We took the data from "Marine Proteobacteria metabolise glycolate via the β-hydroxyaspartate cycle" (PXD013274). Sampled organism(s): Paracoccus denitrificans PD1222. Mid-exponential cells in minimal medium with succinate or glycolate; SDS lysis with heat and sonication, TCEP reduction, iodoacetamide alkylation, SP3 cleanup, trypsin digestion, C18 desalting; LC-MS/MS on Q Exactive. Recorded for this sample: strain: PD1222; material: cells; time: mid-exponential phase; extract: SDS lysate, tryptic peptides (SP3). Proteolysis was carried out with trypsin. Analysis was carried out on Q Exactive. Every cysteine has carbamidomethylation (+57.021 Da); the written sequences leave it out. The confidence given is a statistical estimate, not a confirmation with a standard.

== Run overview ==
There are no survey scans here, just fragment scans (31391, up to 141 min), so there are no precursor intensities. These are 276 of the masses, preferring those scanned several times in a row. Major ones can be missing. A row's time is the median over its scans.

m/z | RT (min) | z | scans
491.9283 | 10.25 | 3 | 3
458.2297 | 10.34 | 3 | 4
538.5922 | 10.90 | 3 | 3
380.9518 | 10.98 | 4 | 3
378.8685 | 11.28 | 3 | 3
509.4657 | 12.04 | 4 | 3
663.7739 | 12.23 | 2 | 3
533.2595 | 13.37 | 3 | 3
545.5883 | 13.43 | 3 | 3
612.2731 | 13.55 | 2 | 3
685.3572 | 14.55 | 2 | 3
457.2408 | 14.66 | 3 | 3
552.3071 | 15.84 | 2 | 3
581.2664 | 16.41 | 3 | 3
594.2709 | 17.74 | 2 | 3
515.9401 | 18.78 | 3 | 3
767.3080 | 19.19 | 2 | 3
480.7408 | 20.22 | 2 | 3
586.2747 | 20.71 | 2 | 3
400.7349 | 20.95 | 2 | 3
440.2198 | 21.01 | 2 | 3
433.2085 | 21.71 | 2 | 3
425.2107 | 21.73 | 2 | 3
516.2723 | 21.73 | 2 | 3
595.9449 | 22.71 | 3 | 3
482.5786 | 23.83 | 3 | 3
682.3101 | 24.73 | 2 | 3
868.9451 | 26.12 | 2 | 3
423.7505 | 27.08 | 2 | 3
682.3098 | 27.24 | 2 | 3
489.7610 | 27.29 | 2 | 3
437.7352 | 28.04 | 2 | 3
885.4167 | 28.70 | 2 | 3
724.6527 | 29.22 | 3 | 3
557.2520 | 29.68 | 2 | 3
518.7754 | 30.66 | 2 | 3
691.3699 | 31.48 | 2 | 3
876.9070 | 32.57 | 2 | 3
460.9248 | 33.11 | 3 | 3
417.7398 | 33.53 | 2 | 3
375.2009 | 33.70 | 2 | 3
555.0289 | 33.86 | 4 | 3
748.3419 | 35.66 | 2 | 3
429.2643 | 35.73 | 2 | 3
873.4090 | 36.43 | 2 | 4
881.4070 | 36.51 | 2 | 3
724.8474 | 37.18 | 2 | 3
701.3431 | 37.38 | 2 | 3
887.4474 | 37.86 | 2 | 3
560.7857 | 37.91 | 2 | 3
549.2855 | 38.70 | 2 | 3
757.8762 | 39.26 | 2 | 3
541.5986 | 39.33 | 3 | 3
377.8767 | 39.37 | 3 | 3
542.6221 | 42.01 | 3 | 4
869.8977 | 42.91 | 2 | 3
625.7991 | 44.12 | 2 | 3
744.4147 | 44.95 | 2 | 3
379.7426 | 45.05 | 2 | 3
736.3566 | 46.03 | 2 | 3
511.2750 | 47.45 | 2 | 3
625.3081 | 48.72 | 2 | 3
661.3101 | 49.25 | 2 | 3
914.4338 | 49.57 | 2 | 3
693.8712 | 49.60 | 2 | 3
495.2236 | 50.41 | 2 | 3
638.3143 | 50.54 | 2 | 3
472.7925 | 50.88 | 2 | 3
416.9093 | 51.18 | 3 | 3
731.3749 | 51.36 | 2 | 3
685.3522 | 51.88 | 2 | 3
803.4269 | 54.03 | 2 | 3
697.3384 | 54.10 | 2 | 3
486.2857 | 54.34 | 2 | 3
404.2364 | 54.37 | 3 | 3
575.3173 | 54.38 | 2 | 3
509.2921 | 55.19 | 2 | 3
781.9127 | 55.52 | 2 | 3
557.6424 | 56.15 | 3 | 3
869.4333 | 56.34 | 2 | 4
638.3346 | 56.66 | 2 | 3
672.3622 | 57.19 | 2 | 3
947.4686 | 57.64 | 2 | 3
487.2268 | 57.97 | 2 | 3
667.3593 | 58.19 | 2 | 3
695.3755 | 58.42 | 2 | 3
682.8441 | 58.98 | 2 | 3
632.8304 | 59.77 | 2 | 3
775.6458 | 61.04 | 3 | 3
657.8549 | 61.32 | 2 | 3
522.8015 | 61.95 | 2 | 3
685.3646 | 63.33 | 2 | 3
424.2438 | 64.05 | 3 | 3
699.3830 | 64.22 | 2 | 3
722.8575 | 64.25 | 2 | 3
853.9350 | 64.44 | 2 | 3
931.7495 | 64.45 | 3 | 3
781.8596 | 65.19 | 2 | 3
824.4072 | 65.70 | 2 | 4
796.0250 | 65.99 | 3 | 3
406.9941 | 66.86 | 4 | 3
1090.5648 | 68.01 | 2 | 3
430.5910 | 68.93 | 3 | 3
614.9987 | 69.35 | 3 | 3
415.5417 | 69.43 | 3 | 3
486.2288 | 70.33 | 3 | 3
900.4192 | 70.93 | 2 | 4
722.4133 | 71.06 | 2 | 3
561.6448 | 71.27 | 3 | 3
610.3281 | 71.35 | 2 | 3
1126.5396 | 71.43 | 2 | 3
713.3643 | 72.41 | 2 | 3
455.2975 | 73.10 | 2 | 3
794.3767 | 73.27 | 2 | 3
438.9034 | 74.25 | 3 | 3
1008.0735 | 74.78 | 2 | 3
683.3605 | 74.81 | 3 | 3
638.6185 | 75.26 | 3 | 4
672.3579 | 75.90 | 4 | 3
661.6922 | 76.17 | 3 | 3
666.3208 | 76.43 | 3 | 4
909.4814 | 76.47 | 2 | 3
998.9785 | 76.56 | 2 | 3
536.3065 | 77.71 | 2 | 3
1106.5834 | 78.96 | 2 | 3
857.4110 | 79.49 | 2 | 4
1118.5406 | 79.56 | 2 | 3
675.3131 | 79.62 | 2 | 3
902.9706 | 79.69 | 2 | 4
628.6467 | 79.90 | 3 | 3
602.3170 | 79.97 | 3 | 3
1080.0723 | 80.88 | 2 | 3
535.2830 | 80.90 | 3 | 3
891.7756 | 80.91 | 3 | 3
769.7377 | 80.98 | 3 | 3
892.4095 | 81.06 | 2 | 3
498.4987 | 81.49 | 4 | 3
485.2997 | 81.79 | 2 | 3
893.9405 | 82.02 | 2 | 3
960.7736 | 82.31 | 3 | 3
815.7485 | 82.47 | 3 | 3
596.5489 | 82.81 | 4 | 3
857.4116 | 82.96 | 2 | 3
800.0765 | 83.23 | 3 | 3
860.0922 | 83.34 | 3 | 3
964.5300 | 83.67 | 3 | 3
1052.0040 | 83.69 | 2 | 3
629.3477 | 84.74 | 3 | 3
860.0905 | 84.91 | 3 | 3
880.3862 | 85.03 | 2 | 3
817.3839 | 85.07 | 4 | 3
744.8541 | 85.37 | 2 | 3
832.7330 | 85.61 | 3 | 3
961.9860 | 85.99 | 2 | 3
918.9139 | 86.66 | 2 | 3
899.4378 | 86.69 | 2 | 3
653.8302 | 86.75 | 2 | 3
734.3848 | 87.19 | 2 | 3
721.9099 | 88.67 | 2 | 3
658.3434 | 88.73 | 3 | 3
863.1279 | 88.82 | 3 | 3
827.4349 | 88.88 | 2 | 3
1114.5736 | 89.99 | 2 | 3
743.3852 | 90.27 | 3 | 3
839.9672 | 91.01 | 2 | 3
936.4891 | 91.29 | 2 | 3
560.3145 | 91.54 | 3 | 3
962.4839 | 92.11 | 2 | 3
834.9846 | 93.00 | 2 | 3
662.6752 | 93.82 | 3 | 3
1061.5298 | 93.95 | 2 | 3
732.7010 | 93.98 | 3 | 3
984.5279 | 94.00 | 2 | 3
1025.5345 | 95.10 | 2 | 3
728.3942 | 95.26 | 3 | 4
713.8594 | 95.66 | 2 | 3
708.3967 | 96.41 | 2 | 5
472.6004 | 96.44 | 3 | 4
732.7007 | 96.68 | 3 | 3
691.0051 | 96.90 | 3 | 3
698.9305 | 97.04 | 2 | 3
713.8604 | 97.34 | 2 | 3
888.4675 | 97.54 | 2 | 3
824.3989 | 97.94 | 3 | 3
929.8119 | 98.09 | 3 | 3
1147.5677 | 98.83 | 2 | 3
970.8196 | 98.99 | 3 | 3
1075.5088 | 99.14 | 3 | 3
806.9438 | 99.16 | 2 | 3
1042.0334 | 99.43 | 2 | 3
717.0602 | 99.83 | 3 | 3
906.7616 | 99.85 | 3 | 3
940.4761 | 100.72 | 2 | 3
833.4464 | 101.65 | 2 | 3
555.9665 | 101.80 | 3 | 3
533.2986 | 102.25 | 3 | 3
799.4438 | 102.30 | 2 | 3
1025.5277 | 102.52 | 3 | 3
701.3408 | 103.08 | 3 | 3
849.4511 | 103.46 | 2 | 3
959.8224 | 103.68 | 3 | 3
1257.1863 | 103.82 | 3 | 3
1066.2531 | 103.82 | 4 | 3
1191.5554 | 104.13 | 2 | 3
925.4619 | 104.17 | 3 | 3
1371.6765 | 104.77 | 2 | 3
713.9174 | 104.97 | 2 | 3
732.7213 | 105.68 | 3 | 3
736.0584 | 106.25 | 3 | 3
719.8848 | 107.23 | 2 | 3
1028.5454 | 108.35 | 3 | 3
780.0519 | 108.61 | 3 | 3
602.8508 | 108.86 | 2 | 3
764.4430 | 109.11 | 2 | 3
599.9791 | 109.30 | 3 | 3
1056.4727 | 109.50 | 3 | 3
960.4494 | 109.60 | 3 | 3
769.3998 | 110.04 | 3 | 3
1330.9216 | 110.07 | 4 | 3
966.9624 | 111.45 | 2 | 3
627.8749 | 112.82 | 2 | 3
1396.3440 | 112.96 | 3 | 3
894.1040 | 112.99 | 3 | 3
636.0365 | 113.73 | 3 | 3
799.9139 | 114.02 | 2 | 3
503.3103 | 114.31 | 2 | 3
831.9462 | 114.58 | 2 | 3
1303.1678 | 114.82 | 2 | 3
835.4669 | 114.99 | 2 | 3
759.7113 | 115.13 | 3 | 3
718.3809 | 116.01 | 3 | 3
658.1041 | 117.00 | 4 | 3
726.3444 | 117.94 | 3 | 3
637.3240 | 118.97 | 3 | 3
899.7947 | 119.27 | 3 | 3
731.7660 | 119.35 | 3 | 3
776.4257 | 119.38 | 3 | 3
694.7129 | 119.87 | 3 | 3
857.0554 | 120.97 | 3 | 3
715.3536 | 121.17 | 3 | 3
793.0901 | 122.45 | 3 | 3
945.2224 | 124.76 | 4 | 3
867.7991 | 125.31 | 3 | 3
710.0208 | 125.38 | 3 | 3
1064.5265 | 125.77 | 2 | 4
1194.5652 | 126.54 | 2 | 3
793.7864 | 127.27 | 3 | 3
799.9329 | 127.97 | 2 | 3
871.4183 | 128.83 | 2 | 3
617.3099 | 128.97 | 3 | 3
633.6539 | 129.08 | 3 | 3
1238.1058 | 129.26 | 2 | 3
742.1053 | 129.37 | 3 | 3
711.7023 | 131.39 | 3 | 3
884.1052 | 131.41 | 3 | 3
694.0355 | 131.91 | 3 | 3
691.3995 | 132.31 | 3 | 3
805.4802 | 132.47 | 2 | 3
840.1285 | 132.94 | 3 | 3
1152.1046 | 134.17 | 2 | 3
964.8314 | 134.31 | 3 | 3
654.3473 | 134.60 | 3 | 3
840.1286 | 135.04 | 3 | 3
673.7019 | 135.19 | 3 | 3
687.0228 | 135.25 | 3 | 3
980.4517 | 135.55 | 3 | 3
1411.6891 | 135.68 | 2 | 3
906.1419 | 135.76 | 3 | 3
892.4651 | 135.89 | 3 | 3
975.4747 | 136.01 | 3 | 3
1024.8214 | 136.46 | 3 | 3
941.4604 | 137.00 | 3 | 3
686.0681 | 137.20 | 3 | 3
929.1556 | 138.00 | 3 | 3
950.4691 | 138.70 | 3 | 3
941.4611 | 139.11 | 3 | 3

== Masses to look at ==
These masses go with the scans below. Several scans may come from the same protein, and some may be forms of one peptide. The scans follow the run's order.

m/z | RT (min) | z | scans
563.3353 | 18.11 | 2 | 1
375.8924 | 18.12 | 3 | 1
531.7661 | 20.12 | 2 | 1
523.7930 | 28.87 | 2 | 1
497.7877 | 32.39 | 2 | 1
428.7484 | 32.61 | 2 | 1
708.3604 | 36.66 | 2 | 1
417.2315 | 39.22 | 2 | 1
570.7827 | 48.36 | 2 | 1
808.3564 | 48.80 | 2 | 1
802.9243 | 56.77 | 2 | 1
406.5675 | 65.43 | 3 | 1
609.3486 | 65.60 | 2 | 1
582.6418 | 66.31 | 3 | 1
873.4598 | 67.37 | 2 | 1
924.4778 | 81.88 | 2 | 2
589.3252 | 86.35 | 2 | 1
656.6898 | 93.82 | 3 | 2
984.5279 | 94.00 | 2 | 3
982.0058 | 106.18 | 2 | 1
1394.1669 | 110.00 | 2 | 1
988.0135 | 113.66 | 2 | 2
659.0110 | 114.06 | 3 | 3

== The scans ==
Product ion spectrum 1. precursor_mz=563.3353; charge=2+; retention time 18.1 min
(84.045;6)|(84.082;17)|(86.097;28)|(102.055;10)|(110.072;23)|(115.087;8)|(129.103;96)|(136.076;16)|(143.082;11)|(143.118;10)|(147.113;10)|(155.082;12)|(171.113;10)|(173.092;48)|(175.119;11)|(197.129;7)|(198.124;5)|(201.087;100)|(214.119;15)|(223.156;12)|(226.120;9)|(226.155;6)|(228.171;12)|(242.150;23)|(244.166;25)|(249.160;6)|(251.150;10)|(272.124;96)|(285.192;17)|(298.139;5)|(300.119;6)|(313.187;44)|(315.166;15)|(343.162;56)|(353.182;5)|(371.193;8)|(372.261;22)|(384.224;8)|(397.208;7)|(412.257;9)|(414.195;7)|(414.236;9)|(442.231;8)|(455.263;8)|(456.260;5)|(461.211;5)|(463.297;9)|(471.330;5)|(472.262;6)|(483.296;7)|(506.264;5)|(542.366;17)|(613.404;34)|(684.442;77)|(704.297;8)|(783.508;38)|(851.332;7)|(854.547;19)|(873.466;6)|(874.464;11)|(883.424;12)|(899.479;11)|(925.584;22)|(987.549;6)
Ranked matches:
#1 AEAAVAAAVKPK [0.99]
Fragment annotation: {"84.05": "Imm-E-H2O", "84.08": "Imm-K-NH3", "102.06": "Imm-E", "115.09": "int. AA-CO", "129.10": "y1-H2O", "143.08": "int. AA", "143.12": "int. AV-CO", "147.11": "y1", "171.11": "int. AV", "173.09": "a2", "201.09": "b2", "214.12": "int. AAA", "226.16": "y2-H2O", "228.17": "int. VK", "242.15": "int. AAV", "244.17": "y2", "272.12": "b3", "313.19": "int. AAVA", "315.17": "a4", "343.16": "b4", "371.19": "int. EAAV", "372.26": "y3", "414.24": "a5", "442.23": "b5", "463.30": "y10(2+)", "471.33": "y4", "542.37": "y5", "613.40": "y6", "684.44": "y7", "783.51": "y8", "854.55": "y9", "925.58": "y10"}

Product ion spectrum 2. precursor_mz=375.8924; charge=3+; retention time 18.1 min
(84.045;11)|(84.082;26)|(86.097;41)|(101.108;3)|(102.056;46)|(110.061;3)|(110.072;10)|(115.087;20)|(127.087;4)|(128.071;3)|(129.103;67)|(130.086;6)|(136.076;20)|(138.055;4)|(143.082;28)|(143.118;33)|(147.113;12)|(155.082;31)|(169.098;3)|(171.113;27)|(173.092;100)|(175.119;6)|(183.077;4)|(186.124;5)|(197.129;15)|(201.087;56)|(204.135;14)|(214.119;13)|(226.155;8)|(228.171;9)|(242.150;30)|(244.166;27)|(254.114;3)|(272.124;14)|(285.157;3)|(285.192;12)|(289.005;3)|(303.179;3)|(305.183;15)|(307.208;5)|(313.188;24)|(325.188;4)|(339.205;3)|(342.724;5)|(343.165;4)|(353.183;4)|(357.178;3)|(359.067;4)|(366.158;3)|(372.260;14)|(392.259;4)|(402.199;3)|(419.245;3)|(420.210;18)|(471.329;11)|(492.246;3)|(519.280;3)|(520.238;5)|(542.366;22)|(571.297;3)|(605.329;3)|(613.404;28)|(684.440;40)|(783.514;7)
Same neutral mass as scan 1, at another charge and at about the same time. Recurring here: scan 1's y1, y2, y3, y4, y5, y6, y7 and y8.
Ranked matches:
#1 AEAAVAAAVKPK [0.99]
Fragment annotation: {"84.05": "Imm-E-H2O", "84.08": "Imm-K-NH3", "101.11": "Imm-K", "102.06": "Imm-E", "129.10": "y1-H2O", "130.09": "y1-NH3", "147.11": "y1", "173.09": "a2", "183.08": "b2-H2O", "201.09": "b2", "214.12": "int. AAA", "226.16": "y2-H2O", "242.15": "int. AAV", "244.17": "y2", "254.11": "b3-H2O", "272.12": "b3", "307.21": "y6(2+)", "313.19": "int. AAVA", "342.72": "y7(2+)", "343.17": "b4", "372.26": "y3", "392.26": "y8(2+)", "471.33": "y4", "542.37": "y5", "613.40": "y6", "684.44": "y7", "783.51": "y8"}

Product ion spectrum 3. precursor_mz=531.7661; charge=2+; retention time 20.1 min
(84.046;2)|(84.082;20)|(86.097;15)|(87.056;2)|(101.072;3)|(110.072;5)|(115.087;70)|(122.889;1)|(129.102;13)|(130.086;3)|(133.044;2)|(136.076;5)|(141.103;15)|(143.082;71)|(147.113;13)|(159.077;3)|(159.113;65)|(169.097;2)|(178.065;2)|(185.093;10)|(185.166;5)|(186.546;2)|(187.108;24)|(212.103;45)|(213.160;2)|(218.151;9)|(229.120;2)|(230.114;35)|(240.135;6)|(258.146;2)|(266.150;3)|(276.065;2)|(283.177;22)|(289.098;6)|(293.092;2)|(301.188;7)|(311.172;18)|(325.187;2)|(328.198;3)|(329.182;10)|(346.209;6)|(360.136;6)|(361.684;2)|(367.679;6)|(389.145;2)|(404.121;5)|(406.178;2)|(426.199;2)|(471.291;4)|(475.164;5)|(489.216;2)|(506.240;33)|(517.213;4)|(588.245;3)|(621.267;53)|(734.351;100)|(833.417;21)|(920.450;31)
Ranked matches:
#1 AASVLDCQAK [0.99]
Fragment annotation: {"84.05": "Imm-Q-NH3", "84.08": "Imm-K-NH3", "86.10": "Imm-L/I", "101.07": "Imm-Q", "115.09": "a2", "129.10": "y1-H2O", "130.09": "y1-NH3", "133.04": "Imm-C(cam)", "143.08": "b2", "147.11": "y1", "159.08": "int. AS", "159.11": "int. SV-CO", "169.10": "int. SV-H2O", "185.17": "int. VL-CO", "187.11": "int. SV", "212.10": "b3-H2O", "213.16": "int. VL", "218.15": "y2", "229.12": "int. LD", "230.11": "b3", "240.14": "int. ASV-H2O", "258.15": "int. ASV", "276.07": "int. DC", "289.10": "int. CQ", "301.19": "a4", "311.17": "b4-H2O", "328.20": "y3-H2O", "329.18": "b4", "346.21": "y3", "360.14": "int. CQA", "367.68": "y6(2+)", "404.12": "int. DCQ", "475.16": "int. DCQA", "489.22": "y4-NH3", "506.24": "y4", "621.27": "y5", "734.35": "y6", "833.42": "y7", "920.45": "y8"}

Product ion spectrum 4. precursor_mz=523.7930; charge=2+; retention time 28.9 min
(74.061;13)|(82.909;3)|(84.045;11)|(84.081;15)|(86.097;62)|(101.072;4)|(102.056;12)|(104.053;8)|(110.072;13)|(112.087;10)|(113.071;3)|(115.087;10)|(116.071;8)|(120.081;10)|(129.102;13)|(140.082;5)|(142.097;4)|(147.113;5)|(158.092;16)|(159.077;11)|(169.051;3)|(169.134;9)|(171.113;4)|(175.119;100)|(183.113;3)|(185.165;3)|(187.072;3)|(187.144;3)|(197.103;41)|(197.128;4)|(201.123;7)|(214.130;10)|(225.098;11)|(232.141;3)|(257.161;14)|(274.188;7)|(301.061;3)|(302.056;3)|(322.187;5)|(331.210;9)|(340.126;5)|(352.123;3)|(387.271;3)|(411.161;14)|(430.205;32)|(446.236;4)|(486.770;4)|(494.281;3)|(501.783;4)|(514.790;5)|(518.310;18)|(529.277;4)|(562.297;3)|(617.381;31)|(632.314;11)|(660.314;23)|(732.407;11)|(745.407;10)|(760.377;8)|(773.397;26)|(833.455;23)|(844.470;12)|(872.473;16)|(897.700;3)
Ranked matches:
#1 GRTDVMLVR [0.99]
Fragment annotation: {"74.06": "Imm-T", "86.10": "Imm-L/I", "104.05": "Imm-M", "112.09": "Imm-R-NH3", "158.09": "y1-NH3", "175.12": "y1", "197.10": "b2-NH3", "214.13": "b2", "257.16": "y2-NH3", "274.19": "y2", "387.27": "y3", "430.21": "b4", "486.77": "y8-NH3(2+)", "514.79": "p-H2O(2+)", "518.31": "y4", "529.28": "b5", "617.38": "y5", "632.31": "a6", "660.31": "b6", "732.41": "y6", "745.41": "a7", "773.40": "b7", "833.46": "y7", "844.47": "a8", "872.47": "b8"}

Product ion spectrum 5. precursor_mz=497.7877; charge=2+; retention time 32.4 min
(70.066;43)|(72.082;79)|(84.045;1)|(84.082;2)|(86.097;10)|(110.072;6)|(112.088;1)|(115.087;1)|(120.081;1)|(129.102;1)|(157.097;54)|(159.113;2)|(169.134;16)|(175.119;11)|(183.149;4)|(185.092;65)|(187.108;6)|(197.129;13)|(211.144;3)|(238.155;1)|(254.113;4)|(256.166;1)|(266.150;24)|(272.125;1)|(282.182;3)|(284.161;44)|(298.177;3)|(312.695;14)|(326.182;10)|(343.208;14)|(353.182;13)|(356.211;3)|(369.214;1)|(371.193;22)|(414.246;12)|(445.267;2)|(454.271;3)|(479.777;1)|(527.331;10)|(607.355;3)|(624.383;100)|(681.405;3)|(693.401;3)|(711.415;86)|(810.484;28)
Ranked matches:
#1 SPVSPLAPAR [0.99]
Fragment annotation: {"70.07": "Imm-P", "72.08": "Imm-V", "86.10": "Imm-L/I", "112.09": "Imm-R-NH3", "157.10": "a2", "159.11": "int. VS-CO", "169.13": "int. PV-CO", "175.12": "y1", "183.15": "int. PL-CO", "185.09": "b2", "187.11": "int. VS", "197.13": "int. PV", "211.14": "int. PL", "256.17": "a3", "266.15": "b3-H2O", "282.18": "int. PLA", "284.16": "b3", "298.18": "int. SPL", "312.70": "y6(2+)", "326.18": "y3-NH3", "343.21": "y3", "353.18": "b4-H2O", "356.21": "y7(2+)", "369.21": "int. SPLA", "371.19": "b4", "414.25": "y4", "445.27": "y9-H2O(2+)", "454.27": "y9(2+)", "527.33": "y5", "607.36": "y6-NH3", "624.38": "y6", "693.40": "y7-H2O", "711.42": "y7", "810.48": "y8"}

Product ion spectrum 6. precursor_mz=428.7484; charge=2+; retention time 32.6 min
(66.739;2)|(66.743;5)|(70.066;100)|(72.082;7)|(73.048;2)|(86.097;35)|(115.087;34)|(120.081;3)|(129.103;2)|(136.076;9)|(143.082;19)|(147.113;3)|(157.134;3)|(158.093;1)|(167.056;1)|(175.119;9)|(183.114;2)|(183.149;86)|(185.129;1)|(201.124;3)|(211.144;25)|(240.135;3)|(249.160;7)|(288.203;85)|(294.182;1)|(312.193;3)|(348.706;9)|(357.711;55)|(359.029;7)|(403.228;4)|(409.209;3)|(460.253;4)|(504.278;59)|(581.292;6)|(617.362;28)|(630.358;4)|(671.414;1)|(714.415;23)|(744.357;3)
Ranked matches:
#1 AAPITDLR [0.99]
Fragment annotation: {"70.07": "Imm-P", "86.10": "Imm-L/I", "115.09": "a2", "143.08": "b2", "158.09": "y1-NH3", "175.12": "y1", "183.15": "int. PI-CO", "211.14": "int. PI", "240.14": "b3", "288.20": "y2", "294.18": "int. PIT-H2O", "312.19": "int. PIT", "348.71": "y6-H2O(2+)", "357.71": "y6(2+)", "403.23": "y3", "504.28": "y4", "617.36": "y5", "714.42": "y6"}

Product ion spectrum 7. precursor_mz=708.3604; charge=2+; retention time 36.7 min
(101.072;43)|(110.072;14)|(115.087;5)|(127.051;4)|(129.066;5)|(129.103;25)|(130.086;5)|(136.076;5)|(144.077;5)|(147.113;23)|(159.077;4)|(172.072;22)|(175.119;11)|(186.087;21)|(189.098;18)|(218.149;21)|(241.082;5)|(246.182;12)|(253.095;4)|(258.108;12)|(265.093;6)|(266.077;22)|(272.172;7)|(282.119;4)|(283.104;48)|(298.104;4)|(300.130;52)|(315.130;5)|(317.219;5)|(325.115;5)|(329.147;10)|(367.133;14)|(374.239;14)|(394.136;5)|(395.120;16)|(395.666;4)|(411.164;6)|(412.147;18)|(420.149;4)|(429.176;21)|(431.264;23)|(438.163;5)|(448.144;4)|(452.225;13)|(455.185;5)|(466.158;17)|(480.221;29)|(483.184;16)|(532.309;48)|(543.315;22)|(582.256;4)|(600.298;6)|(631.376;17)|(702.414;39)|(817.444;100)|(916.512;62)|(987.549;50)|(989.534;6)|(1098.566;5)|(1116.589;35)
Ranked matches:
#1 NGQEAVDAVTGGVAK [0.99]
Fragment annotation: {"101.07": "Imm-Q", "129.10": "y1-H2O", "130.09": "y1-NH3", "144.08": "a2", "147.11": "y1", "159.08": "int. TG", "172.07": "b2", "186.09": "int. GQ", "218.15": "y2", "258.11": "int. QE", "282.12": "b3-H2O", "283.10": "b3-NH3", "300.13": "b3", "315.13": "int. GQE", "317.22": "y3", "329.15": "int. QEA", "374.24": "y4", "411.16": "b4-H2O", "412.15": "b4-NH3", "429.18": "b4", "431.26": "y5", "483.18": "b5-NH3", "532.31": "y6", "582.26": "b6-NH3", "631.38": "y7", "702.41": "y8", "817.44": "y9", "916.51": "y10", "987.55": "y11", "1098.57": "y12-H2O", "1116.59": "y12"}

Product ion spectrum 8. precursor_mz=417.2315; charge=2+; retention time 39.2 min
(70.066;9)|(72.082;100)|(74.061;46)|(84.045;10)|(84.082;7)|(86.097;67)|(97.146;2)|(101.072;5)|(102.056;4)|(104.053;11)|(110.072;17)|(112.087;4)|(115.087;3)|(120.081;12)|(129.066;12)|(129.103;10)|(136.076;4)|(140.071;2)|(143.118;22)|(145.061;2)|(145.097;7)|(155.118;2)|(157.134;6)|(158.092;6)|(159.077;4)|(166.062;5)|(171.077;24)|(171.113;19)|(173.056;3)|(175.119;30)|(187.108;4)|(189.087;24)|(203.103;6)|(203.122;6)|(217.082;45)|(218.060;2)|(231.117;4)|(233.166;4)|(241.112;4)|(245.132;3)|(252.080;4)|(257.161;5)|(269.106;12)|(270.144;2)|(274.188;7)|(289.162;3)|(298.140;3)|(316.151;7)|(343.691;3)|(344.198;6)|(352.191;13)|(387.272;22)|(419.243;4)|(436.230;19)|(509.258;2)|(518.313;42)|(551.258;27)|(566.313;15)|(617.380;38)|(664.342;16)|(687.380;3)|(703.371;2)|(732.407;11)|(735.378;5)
Against scan 4, the neutral mass is about 213.12 Da lighter. Shared peaks include that scan's y1, y2, y3, y4, y5 and y6. Shifted by that mass: scan 4's b4 to 217.08 (b2 here), b5 to 316.15 (b3 here).
Ranked matches:
#1 TDVMLVR [0.99]
Fragment annotation: {"72.08": "Imm-V", "74.06": "a1", "86.10": "Imm-L/I", "104.05": "Imm-M", "112.09": "Imm-R-NH3", "158.09": "y1-NH3", "175.12": "y1", "189.09": "a2", "203.12": "int. VM-CO", "217.08": "b2", "231.12": "int. VM", "245.13": "int. ML", "257.16": "y2-NH3", "274.19": "y2", "298.14": "b3-H2O", "316.15": "b3", "344.20": "int. VML", "387.27": "y3", "518.31": "y4", "617.38": "y5", "732.41": "y6"}

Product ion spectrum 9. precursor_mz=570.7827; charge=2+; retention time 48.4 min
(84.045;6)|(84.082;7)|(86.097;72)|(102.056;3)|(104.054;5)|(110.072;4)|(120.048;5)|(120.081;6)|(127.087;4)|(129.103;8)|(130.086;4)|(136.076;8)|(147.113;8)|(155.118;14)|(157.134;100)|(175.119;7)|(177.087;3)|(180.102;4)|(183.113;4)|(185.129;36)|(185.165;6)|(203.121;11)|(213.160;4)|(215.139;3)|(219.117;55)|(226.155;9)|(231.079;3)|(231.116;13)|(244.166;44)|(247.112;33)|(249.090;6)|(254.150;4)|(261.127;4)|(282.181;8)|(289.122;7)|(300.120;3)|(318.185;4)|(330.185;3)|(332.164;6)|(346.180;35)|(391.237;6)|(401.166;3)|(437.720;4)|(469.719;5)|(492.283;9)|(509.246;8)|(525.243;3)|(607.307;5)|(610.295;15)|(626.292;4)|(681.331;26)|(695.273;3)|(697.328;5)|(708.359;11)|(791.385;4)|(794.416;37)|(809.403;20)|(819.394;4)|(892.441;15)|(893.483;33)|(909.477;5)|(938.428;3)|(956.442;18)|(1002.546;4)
Ranked matches:
#1 AIM[+15.9949]TTDTFPK [0.99]
Fragment annotation: {"84.08": "Imm-K-NH3", "86.10": "Imm-L/I", "104.05": "Imm-M", "120.08": "Imm-F", "129.10": "y1-H2O", "130.09": "y1-NH3", "147.11": "y1", "157.13": "a2", "185.13": "b2", "226.16": "y2-H2O", "231.08": "int. M[+15.9949]T-H2O", "244.17": "y2", "249.09": "int. M[+15.9949]T", "261.13": "int. IM[+15.9949]", "332.16": "b3", "346.18": "int. TFP", "391.24": "y3", "469.72": "y8-H2O(2+)", "492.28": "y4", "607.31": "y5", "708.36": "y6", "809.40": "y7", "892.44": "y8-CH4SO", "938.43": "y8-H2O", "956.44": "y8"}

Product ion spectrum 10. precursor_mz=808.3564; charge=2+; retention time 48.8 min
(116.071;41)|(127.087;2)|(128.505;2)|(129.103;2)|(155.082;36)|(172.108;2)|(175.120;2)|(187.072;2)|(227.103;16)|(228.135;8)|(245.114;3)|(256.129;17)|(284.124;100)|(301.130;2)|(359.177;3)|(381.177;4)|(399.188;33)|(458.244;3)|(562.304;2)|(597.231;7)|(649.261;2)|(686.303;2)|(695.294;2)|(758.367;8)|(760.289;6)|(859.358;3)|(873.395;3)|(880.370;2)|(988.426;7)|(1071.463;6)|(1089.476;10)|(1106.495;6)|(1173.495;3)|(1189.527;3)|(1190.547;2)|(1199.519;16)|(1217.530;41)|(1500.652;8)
Ranked matches:
#1 GGLMVYHDDTQPGEP [0.99]
Fragment annotation: {"116.07": "y1", "127.09": "int. PG-CO", "155.08": "int. PG", "187.07": "int. GE", "227.10": "y2-H2O", "228.14": "b3", "245.11": "y2", "284.12": "y3-H2O", "301.13": "int. YH", "359.18": "b4", "381.18": "y4-H2O", "399.19": "y4", "458.24": "b5", "686.30": "b13(2+)", "758.37": "b7", "873.40": "b8", "988.43": "b9", "1071.46": "b10-H2O", "1089.48": "b10", "1189.53": "a11", "1199.52": "b11-H2O", "1217.53": "b11", "1500.65": "b14"}

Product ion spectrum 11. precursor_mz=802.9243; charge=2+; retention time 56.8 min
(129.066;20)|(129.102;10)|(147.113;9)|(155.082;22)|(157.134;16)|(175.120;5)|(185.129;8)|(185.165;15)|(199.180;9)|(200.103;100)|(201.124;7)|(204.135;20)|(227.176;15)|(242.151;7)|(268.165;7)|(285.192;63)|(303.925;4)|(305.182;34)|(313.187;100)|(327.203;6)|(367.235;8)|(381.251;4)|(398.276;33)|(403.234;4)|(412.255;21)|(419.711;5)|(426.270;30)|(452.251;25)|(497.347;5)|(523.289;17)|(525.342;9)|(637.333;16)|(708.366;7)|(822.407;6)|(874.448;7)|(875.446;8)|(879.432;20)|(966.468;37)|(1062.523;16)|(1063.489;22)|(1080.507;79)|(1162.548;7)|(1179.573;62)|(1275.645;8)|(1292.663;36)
Ranked matches:
#1 GAAILVNSGNANAFTGK [0.99]
Fragment annotation: {"129.07": "b2", "129.10": "y1-H2O", "147.11": "y1", "157.13": "int. AI-CO", "185.13": "int. AI", "199.18": "int. IL-CO", "200.10": "b3", "204.14": "y2", "227.18": "int. IL", "285.19": "a4", "305.18": "y3", "313.19": "b4", "327.20": "int. LVN", "398.28": "a5", "426.27": "b5", "452.25": "y4", "497.35": "a6", "523.29": "y5", "525.34": "b6", "637.33": "y6", "708.37": "y7", "822.41": "y8", "879.43": "y9", "966.47": "y10", "1063.49": "y11-NH3", "1080.51": "y11", "1162.55": "y12-NH3", "1179.57": "y12", "1275.65": "y13-NH3", "1292.66": "y13"}

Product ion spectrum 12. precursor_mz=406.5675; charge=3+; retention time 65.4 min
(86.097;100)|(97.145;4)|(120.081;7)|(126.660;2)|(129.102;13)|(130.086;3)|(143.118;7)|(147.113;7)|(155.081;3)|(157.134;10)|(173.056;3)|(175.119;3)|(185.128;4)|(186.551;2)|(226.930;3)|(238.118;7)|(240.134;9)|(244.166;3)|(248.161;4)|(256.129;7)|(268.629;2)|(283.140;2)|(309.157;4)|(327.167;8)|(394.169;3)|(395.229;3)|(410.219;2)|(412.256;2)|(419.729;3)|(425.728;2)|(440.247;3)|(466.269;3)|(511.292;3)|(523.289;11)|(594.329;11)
Ranked matches:
#1 LAPGTAIAGAFTK [0.99]
Fragment annotation: {"86.10": "Imm-L/I", "120.08": "Imm-F", "129.10": "y1-H2O", "130.09": "y1-NH3", "147.11": "y1", "155.08": "int. PG", "157.13": "a2", "185.13": "b2", "238.12": "int. PGT-H2O", "248.16": "y2", "256.13": "int. PGT", "327.17": "int. APGT", "395.23": "y3", "412.26": "a5", "440.25": "b5", "466.27": "y4", "511.29": "b6", "523.29": "y5", "594.33": "y6"}

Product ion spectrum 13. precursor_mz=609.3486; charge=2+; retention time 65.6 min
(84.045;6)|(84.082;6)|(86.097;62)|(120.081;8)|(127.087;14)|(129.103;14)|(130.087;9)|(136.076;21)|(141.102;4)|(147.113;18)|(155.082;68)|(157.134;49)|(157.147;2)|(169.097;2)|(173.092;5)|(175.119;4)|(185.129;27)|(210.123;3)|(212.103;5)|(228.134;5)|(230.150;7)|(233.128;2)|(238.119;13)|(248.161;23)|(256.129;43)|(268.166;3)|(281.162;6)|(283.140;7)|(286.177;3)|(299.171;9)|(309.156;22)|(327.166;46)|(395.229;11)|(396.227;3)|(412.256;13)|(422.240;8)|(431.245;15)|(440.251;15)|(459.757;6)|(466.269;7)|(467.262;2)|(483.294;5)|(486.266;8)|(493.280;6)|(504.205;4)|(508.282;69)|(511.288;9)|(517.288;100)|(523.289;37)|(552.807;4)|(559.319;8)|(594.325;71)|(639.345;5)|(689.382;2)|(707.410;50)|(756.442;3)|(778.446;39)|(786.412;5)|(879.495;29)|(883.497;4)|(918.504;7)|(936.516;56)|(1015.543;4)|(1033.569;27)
The same neutral mass as scan 12, in a different charge state and at about the same time. The peaks in common include scan 12's b5, b6, y1, y2, y3, y4, y5 and y6.
Ranked matches:
#1 LAPGTAIAGAFTK [0.99]
Fragment annotation: {"84.08": "Imm-K-NH3", "86.10": "Imm-L/I", "120.08": "Imm-F", "127.09": "int. PG-CO", "129.10": "y1-H2O", "130.09": "y1-NH3", "141.10": "int. AP-CO", "147.11": "y1", "155.08": "int. PG", "157.13": "a2", "169.10": "int. AP", "173.09": "int. TA", "185.13": "b2", "230.15": "y2-H2O", "238.12": "int. PGT-H2O", "248.16": "y2", "256.13": "int. PGT", "268.17": "int. TAI-H2O", "286.18": "int. TAI", "327.17": "int. APGT", "395.23": "y3", "412.26": "a5", "422.24": "b5-H2O", "431.25": "y9-H2O(2+)", "440.25": "b5", "459.76": "y10-H2O(2+)", "466.27": "y4", "483.29": "a6", "493.28": "b6-H2O", "508.28": "y11-H2O(2+)", "511.29": "b6", "517.29": "y11(2+)", "523.29": "y5", "552.81": "y12(2+)", "594.33": "y6", "707.41": "y7", "778.45": "y8", "879.50": "y9", "918.50": "y10-H2O", "936.52": "y10", "1033.57": "y11"}

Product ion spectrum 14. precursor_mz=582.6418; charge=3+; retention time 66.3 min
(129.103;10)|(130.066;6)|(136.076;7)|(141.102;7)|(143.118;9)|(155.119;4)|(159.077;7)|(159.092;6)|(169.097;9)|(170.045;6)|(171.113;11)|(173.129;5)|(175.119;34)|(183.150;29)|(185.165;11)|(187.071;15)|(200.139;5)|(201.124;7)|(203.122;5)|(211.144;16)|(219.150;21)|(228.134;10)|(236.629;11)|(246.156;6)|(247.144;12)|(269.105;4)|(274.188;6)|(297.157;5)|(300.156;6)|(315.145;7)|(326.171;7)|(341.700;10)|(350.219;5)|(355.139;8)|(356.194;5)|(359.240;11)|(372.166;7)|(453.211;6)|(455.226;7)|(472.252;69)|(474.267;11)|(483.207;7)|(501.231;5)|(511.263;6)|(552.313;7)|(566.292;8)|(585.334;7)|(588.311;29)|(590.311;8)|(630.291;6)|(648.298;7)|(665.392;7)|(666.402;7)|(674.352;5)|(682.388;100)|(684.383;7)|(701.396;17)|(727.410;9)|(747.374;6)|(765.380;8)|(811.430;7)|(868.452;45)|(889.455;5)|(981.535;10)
Ranked matches:
#1 VFSSSTGVIGEPLPAER [0.99]
Fragment annotation: {"141.10": "int. PA-CO", "143.12": "int. IG-CO", "159.08": "int. TG", "169.10": "int. PA", "171.11": "int. IG", "175.12": "y1", "183.15": "int. PL-CO", "187.07": "int. GE", "211.14": "int. PL", "219.15": "a2", "236.63": "y4(2+)", "247.14": "b2", "300.16": "int. IGE", "341.70": "y6(2+)", "455.23": "y4-NH3", "472.25": "y4", "585.33": "y5", "648.30": "b7-H2O", "682.39": "y6", "747.37": "b8-H2O", "765.38": "b8", "811.43": "y7", "868.45": "y8", "981.54": "y9"}

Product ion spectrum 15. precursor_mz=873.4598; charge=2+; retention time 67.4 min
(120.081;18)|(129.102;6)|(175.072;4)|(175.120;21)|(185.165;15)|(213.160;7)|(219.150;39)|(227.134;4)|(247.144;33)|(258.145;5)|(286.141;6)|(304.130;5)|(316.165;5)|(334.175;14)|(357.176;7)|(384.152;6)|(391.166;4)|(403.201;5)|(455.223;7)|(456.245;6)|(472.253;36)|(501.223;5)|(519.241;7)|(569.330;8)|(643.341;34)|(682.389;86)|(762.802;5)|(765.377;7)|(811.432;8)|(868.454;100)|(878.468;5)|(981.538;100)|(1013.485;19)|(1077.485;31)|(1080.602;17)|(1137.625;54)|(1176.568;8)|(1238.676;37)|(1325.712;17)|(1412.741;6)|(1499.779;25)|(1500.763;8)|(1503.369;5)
Same neutral mass as scan 14, at another charge. The peaks in common include that scan's b2, b8, y1, y4, y6, y7, y8 and y9.
Ranked matches:
#1 VFSSSTGVIGEPLPAER [0.99]
Fragment annotation: {"120.08": "Imm-F", "175.07": "int. SS", "175.12": "y1", "185.17": "int. VI-CO", "213.16": "int. VI", "219.15": "a2", "247.14": "b2", "258.15": "int. TGV", "316.17": "b3-H2O", "334.18": "b3", "403.20": "b4-H2O", "455.22": "y4-NH3", "472.25": "y4", "682.39": "y6", "765.38": "b8", "811.43": "y7", "868.45": "y8", "878.47": "b9", "981.54": "y9", "1080.60": "y10", "1137.63": "y11", "1238.68": "y12", "1325.71": "y13", "1412.74": "y14", "1499.78": "y15"}

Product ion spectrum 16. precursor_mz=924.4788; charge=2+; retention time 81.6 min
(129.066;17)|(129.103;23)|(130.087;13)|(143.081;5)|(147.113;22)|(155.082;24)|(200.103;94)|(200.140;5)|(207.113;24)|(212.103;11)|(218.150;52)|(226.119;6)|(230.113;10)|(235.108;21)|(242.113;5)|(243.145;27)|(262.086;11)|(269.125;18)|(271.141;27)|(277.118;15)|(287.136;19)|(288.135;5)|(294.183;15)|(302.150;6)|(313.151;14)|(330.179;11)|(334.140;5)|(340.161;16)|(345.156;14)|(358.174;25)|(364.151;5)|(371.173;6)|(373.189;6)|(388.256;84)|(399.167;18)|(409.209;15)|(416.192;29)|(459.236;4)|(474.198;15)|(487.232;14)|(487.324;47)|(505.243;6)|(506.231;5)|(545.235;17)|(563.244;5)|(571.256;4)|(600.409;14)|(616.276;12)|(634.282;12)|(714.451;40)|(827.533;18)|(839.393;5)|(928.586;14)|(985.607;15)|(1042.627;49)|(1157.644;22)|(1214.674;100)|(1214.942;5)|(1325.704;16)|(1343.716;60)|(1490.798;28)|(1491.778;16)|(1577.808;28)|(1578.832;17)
Ranked matches:
#1 GAAASFEGDGGTINIVGIAK [0.99]
Fragment annotation: {"129.07": "b2", "129.10": "y1-H2O", "130.09": "y1-NH3", "143.08": "int. AA", "147.11": "y1", "200.10": "b3", "200.14": "y2-H2O", "207.11": "int. SF-CO", "212.10": "int. AAS-H2O", "218.15": "y2", "230.11": "int. AAS", "235.11": "int. SF", "243.15": "a4", "271.14": "b4", "277.12": "int. FE", "330.18": "a5", "334.14": "int. FEG", "340.16": "b5-H2O", "358.17": "b5", "364.15": "int. SFE", "388.26": "y4", "487.23": "b6-H2O", "487.32": "y5", "505.24": "b6", "600.41": "y6", "616.28": "b7-H2O", "634.28": "b7", "714.45": "y7", "827.53": "y8", "928.59": "y9", "985.61": "y10", "1042.63": "y11", "1157.64": "y12", "1214.67": "y13", "1325.70": "y14-H2O", "1343.72": "y14", "1490.80": "y15", "1577.81": "y16"}

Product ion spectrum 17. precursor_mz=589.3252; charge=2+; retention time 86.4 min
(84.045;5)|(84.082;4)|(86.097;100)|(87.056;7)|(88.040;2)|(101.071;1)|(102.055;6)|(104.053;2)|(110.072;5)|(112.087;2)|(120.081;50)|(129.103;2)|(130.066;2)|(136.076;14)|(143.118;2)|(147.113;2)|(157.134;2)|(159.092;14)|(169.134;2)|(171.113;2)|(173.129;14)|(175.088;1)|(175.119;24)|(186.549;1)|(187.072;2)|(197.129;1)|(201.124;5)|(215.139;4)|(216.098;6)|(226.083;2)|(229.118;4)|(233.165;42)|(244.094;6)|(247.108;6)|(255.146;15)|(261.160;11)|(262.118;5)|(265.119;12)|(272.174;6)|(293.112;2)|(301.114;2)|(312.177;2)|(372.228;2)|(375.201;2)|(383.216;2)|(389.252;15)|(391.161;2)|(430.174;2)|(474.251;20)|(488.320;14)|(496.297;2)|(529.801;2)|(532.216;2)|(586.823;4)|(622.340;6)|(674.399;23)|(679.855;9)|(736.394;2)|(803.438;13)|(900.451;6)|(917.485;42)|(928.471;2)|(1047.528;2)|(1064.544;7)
Ranked matches:
#1 LFNEWVTIR [0.90]
Fragment annotation: {"84.05": "Imm-E-H2O", "86.10": "Imm-L/I", "87.06": "Imm-N", "102.06": "Imm-E", "112.09": "Imm-R-NH3", "120.08": "Imm-F", "159.09": "Imm-W", "173.13": "int. VT-CO", "175.12": "y1", "197.13": "int. TI-H2O", "201.12": "int. VT", "215.14": "int. TI", "216.10": "int. NE-CO", "226.08": "int. NE-H2O", "233.17": "a2", "244.09": "int. NE", "261.16": "b2", "262.12": "int. FN", "372.23": "y3-NH3", "375.20": "b3", "389.25": "y3", "391.16": "int. FNE", "430.17": "int. NEW", "488.32": "y4", "674.40": "y5", "803.44": "y6", "900.45": "y7-NH3", "917.49": "y7", "1047.53": "y8-NH3", "1064.54": "y8"}

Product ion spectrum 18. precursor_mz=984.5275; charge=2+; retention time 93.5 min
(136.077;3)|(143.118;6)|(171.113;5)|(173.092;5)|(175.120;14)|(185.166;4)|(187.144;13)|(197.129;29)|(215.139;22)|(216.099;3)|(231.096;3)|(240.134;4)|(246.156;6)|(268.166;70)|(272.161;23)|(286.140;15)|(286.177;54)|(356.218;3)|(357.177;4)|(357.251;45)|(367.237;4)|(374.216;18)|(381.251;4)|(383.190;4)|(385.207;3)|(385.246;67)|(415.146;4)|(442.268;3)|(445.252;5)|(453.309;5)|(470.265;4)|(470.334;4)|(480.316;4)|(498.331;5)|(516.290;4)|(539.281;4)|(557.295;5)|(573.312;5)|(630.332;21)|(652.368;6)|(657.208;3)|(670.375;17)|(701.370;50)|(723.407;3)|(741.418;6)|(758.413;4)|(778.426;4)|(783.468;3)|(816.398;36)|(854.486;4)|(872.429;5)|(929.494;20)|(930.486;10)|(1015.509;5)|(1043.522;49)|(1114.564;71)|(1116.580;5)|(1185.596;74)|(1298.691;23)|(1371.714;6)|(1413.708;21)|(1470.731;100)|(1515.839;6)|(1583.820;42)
Ranked matches:
#1 ITAVIGDLAANLDAGGAAGAAR [0.99]
Fragment annotation: {"143.12": "int. AV-CO", "171.11": "int. AV", "173.09": "int. TA", "175.12": "y1", "187.14": "a2", "197.13": "b2-H2O", "215.14": "b2", "246.16": "y2", "268.17": "b3-H2O", "272.16": "int. TAV", "286.14": "int. IGD", "286.18": "b3", "357.18": "int. GDLA", "357.25": "a4", "367.24": "b4-H2O", "374.22": "y4", "385.21": "int. VIGD", "385.25": "b4", "445.25": "y5", "470.33": "a5", "480.32": "b5-H2O", "498.33": "b5", "516.29": "y6", "573.31": "y7", "630.33": "y8", "652.37": "b7-H2O", "670.38": "b7", "701.37": "y9", "783.47": "b8", "816.40": "y10", "1043.52": "y12", "1114.56": "y13", "1185.60": "y14", "1298.69": "y15", "1413.71": "y16", "1470.73": "y17", "1583.82": "y18"}

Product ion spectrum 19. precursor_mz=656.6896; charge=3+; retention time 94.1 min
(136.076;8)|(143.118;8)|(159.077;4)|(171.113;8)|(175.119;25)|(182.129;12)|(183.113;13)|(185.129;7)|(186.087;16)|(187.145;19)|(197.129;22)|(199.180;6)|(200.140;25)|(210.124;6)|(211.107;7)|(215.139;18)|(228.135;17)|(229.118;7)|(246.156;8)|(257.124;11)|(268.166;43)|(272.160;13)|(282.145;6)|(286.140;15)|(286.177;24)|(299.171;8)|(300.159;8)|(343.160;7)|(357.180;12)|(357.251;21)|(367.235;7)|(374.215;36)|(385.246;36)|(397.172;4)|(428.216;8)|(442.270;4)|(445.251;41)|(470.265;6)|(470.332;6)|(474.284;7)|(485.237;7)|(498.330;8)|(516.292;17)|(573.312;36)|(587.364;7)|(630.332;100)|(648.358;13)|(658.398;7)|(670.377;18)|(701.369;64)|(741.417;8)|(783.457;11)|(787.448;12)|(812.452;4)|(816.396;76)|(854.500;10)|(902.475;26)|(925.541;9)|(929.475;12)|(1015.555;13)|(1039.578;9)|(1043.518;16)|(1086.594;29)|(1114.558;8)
The same neutral mass as scan 18, at another charge. Shared peaks include scan 18's y5, y6, y7, y8, y9, y10, y12 and y13.
Ranked matches:
#1 ITAVIGDLAANLDAGGAAGAAR [0.99]
Fragment annotation: {"143.12": "int. AV-CO", "171.11": "int. AV", "175.12": "y1", "185.13": "int. LA", "186.09": "int. AN", "187.15": "a2", "197.13": "b2-H2O", "200.14": "int. NL-CO", "215.14": "b2", "228.14": "int. NL", "229.12": "int. DL", "246.16": "y2", "257.12": "int. AAN", "268.17": "b3-H2O", "272.16": "int. TAV", "286.14": "int. IGD", "286.18": "b3", "299.17": "int. ANL", "343.16": "int. NLD", "357.25": "a4", "367.24": "b4-H2O", "374.22": "y4", "385.25": "b4", "445.25": "y5", "470.33": "a5", "498.33": "b5", "516.29": "y6", "573.31": "y7", "630.33": "y8", "670.38": "b7", "701.37": "y9", "783.46": "b8", "816.40": "y10", "854.50": "b9", "925.54": "b10", "929.48": "y11", "1039.58": "b11", "1043.52": "y12", "1114.56": "y13"}

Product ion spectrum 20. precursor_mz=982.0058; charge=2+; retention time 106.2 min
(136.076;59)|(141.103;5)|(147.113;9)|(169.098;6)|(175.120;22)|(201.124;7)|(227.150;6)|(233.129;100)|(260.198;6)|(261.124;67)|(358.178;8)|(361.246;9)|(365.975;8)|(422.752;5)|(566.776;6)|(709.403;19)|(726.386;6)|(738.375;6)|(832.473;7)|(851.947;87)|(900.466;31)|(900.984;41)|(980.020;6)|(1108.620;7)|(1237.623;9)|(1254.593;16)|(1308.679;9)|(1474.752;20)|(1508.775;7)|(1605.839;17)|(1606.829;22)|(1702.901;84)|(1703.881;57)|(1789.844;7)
Ranked matches:
#1 YPPPSLAEFEEASALTIK [0.99]
Fragment annotation: {"136.08": "Imm-Y", "147.11": "y1", "201.12": "int. SL", "233.13": "a2", "260.20": "y2", "261.12": "b2", "358.18": "b3", "361.25": "y3", "726.39": "b7", "832.47": "y8", "851.95": "y16(2+)", "900.47": "y17(2+)", "1237.62": "y11", "1308.68": "y12", "1508.78": "y14", "1605.84": "y15", "1606.83": "y15 isotope", "1702.90": "y16"}

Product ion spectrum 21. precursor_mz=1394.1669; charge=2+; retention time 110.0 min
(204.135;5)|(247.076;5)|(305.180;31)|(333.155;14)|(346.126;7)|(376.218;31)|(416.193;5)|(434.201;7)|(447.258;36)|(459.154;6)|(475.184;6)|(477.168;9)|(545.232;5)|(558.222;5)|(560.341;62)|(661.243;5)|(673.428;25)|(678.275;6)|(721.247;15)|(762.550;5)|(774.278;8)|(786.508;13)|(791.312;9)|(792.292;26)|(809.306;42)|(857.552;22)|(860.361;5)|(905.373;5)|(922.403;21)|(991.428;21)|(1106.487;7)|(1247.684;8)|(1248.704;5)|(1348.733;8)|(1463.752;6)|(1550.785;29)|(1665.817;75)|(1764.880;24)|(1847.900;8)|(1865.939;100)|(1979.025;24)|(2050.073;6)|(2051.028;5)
Ranked matches:
#1 MDETFNAITVDSDTSTSDALILAATGK [0.99]
Fragment annotation: {"204.14": "y2", "247.08": "b2", "305.18": "y3", "333.16": "int. FNA", "346.13": "int. DET", "376.22": "y4", "434.20": "int. TFNA", "447.26": "y5", "459.15": "b4-H2O", "477.17": "b4", "560.34": "y6", "673.43": "y7", "721.25": "b6-NH3", "786.51": "y8", "791.31": "b7-H2O", "792.29": "b7-NH3", "809.31": "b7", "857.55": "y9", "905.37": "b8-NH3", "922.40": "b8", "1247.68": "y13", "1348.73": "y14", "1463.75": "y15", "1550.79": "y16", "1665.82": "y17", "1764.88": "y18", "1847.90": "y19-H2O", "1865.94": "y19", "1979.03": "y20", "2050.07": "y21"}

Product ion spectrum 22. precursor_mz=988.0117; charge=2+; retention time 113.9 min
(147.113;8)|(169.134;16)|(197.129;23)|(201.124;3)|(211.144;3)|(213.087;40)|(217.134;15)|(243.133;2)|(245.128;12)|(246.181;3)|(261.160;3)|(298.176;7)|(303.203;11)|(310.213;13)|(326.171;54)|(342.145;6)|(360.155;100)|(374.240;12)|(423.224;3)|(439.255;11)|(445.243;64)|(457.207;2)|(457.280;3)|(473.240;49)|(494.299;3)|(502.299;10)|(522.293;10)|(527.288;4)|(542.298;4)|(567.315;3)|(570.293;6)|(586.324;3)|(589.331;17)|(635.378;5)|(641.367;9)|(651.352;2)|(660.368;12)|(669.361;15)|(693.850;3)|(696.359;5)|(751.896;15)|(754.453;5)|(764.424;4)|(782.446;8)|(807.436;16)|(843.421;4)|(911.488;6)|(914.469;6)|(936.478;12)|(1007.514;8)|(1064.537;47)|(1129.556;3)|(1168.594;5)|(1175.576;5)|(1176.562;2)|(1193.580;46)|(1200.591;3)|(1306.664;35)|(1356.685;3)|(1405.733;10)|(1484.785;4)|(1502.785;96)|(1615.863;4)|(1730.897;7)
Ranked matches:
#1 FPDLPVIEGAEFASGAAGVK [0.99]
Fragment annotation: {"147.11": "y1", "169.13": "int. PV-CO", "197.13": "int. PV", "211.14": "int. LP", "213.09": "int. PD", "217.13": "a2", "243.13": "int. IE", "245.13": "b2", "246.18": "y2", "303.20": "y3", "310.21": "int. LPV", "326.17": "int. PDL", "342.15": "b3-H2O", "360.16": "b3", "374.24": "y4", "423.22": "int. PDLP", "439.26": "int. PVIE", "445.24": "a4", "473.24": "b4", "502.30": "y6", "522.29": "int. PDLPV", "542.30": "a5", "567.32": "int. PVIEGA", "570.29": "b5", "589.33": "y7", "635.38": "int. PDLPVI", "641.37": "a6", "651.35": "b6-H2O", "660.37": "y8", "669.36": "b6", "751.90": "y16(2+)", "754.45": "a7", "782.45": "b7", "807.44": "y9", "911.49": "b8", "936.48": "y10", "1007.51": "y11", "1064.54": "y12", "1168.59": "b11", "1175.58": "y13-H2O", "1176.56": "y13-NH3", "1193.58": "y13", "1306.66": "y14", "1405.73": "y15", "1484.79": "y16-H2O", "1502.79": "y16", "1615.86": "y17", "1730.90": "y18"}

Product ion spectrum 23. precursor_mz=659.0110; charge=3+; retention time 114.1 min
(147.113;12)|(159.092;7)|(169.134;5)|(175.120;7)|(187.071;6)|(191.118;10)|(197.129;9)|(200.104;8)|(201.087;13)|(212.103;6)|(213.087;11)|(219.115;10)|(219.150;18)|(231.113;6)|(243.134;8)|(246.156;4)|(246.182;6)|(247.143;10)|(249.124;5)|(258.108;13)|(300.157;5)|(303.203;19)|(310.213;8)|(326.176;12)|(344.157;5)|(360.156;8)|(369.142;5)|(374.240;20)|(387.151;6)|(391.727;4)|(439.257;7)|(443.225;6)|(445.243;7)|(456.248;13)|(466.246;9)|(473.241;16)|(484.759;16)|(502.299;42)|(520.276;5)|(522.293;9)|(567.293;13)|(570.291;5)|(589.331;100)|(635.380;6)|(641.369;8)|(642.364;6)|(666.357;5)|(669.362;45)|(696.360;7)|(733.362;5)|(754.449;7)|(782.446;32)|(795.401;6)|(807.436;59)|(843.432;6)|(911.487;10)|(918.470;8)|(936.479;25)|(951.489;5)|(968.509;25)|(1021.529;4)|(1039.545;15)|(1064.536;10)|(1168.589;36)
Same neutral mass as scan 22, at another charge and at about the same time. Shared peaks include that scan's y2, y3, y4, y6, y7, y9, y10 and y12.
Ranked matches:
#1 FPDLPVIEGAEFASGAAGVK [0.75]
#2 PFDLPVIEGAEFASGAAGVK [0.20]
Fragment annotation (top candidate): {"147.11": "y1", "169.13": "int. PV-CO", "187.07": "int. EG", "191.12": "int. FA-CO", "197.13": "int. PV", "200.10": "int. GAA", "201.09": "int. AE", "213.09": "int. PD", "219.12": "int. FA", "243.13": "int. IE", "246.18": "y2", "258.11": "int. EGA", "300.16": "int. IEG", "303.20": "y3", "310.21": "int. LPV", "360.16": "b3", "374.24": "y4", "387.15": "int. EGAE", "439.26": "int. PVIE", "445.24": "a4", "473.24": "b4", "502.30": "y6", "522.29": "int. PDLPV", "570.29": "b5", "589.33": "y7", "635.38": "int. PDLPVI", "641.37": "a6", "642.36": "y8-H2O", "669.36": "b6", "754.45": "a7", "782.45": "b7", "807.44": "y9", "911.49": "b8", "918.47": "y10-H2O", "936.48": "y10", "968.51": "b9", "1021.53": "b10-H2O", "1039.55": "b10", "1064.54": "y12", "1168.59": "b11"}

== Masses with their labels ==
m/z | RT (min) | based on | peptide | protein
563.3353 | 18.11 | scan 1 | AEAAVAAAVKPK | argJ
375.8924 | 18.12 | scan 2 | AEAAVAAAVKPK | argJ
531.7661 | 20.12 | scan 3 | AASVLDCQAK | argJ
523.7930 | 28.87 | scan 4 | GRTDVMLVR | argJ
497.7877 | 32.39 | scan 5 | SPVSPLAPAR | argJ
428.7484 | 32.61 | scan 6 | AAPITDLR | argJ
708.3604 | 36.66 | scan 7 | NGQEAVDAVTGGVAK | argJ
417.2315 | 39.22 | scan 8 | TDVMLVR | argJ
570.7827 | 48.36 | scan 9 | AIM[+15.9949]TTDTFPK | argJ
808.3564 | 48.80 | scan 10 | GGLMVYHDDTQPGEP | Arc domain protein DNA binding domain protein (A1B8J6)
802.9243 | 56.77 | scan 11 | GAAILVNSGNANAFTGK | argJ
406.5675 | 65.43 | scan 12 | LAPGTAIAGAFTK | argJ
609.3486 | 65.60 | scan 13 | LAPGTAIAGAFTK | argJ
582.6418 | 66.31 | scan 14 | VFSSSTGVIGEPLPAER | argJ
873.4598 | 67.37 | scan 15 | VFSSSTGVIGEPLPAER | argJ
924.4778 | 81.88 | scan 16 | GAAASFEGDGGTINIVGIAK | argJ
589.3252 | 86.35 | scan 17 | LFNEWVTIR | Arc domain protein DNA binding domain protein (A1B8J6)
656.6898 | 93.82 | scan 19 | ITAVIGDLAANLDAGGAAGAAR | argJ
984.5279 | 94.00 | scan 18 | ITAVIGDLAANLDAGGAAGAAR | argJ
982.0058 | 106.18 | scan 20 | YPPPSLAEFEEASALTIK | Arc domain protein DNA binding domain protein (A1B8J6)
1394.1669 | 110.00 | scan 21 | MDETFNAITVDSDTSTSDALILAATGK | argJ
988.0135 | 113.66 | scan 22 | FPDLPVIEGAEFASGAAGVK | argJ
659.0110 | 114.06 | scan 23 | FPDLPVIEGAEFASGAAGVK (uncertain) | argJ, if the peptide is right

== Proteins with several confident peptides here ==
- Scans 1, 2, 3, 4, 5, 6, 7, 8, 9, 11, 12, 13, 14, 15, 16, 18, 19, 21 and 22: 15 peptides of Arginine biosynthesis bifunctional protein ArgJ (argJ, A1B590). These scans cover residues 42-83, 86-107, 112-121, 131-162, 171-239, 274-300 and 303-310 of its 465 residues. Scan 23 may belong here too.
- Scans 10, 17 and 20: 3 peptides of Arc domain protein DNA binding domain protein (Pden_3774, A1B8J6). These scans cover residues 47-64, 73-81 and 85-99 of its 99 residues.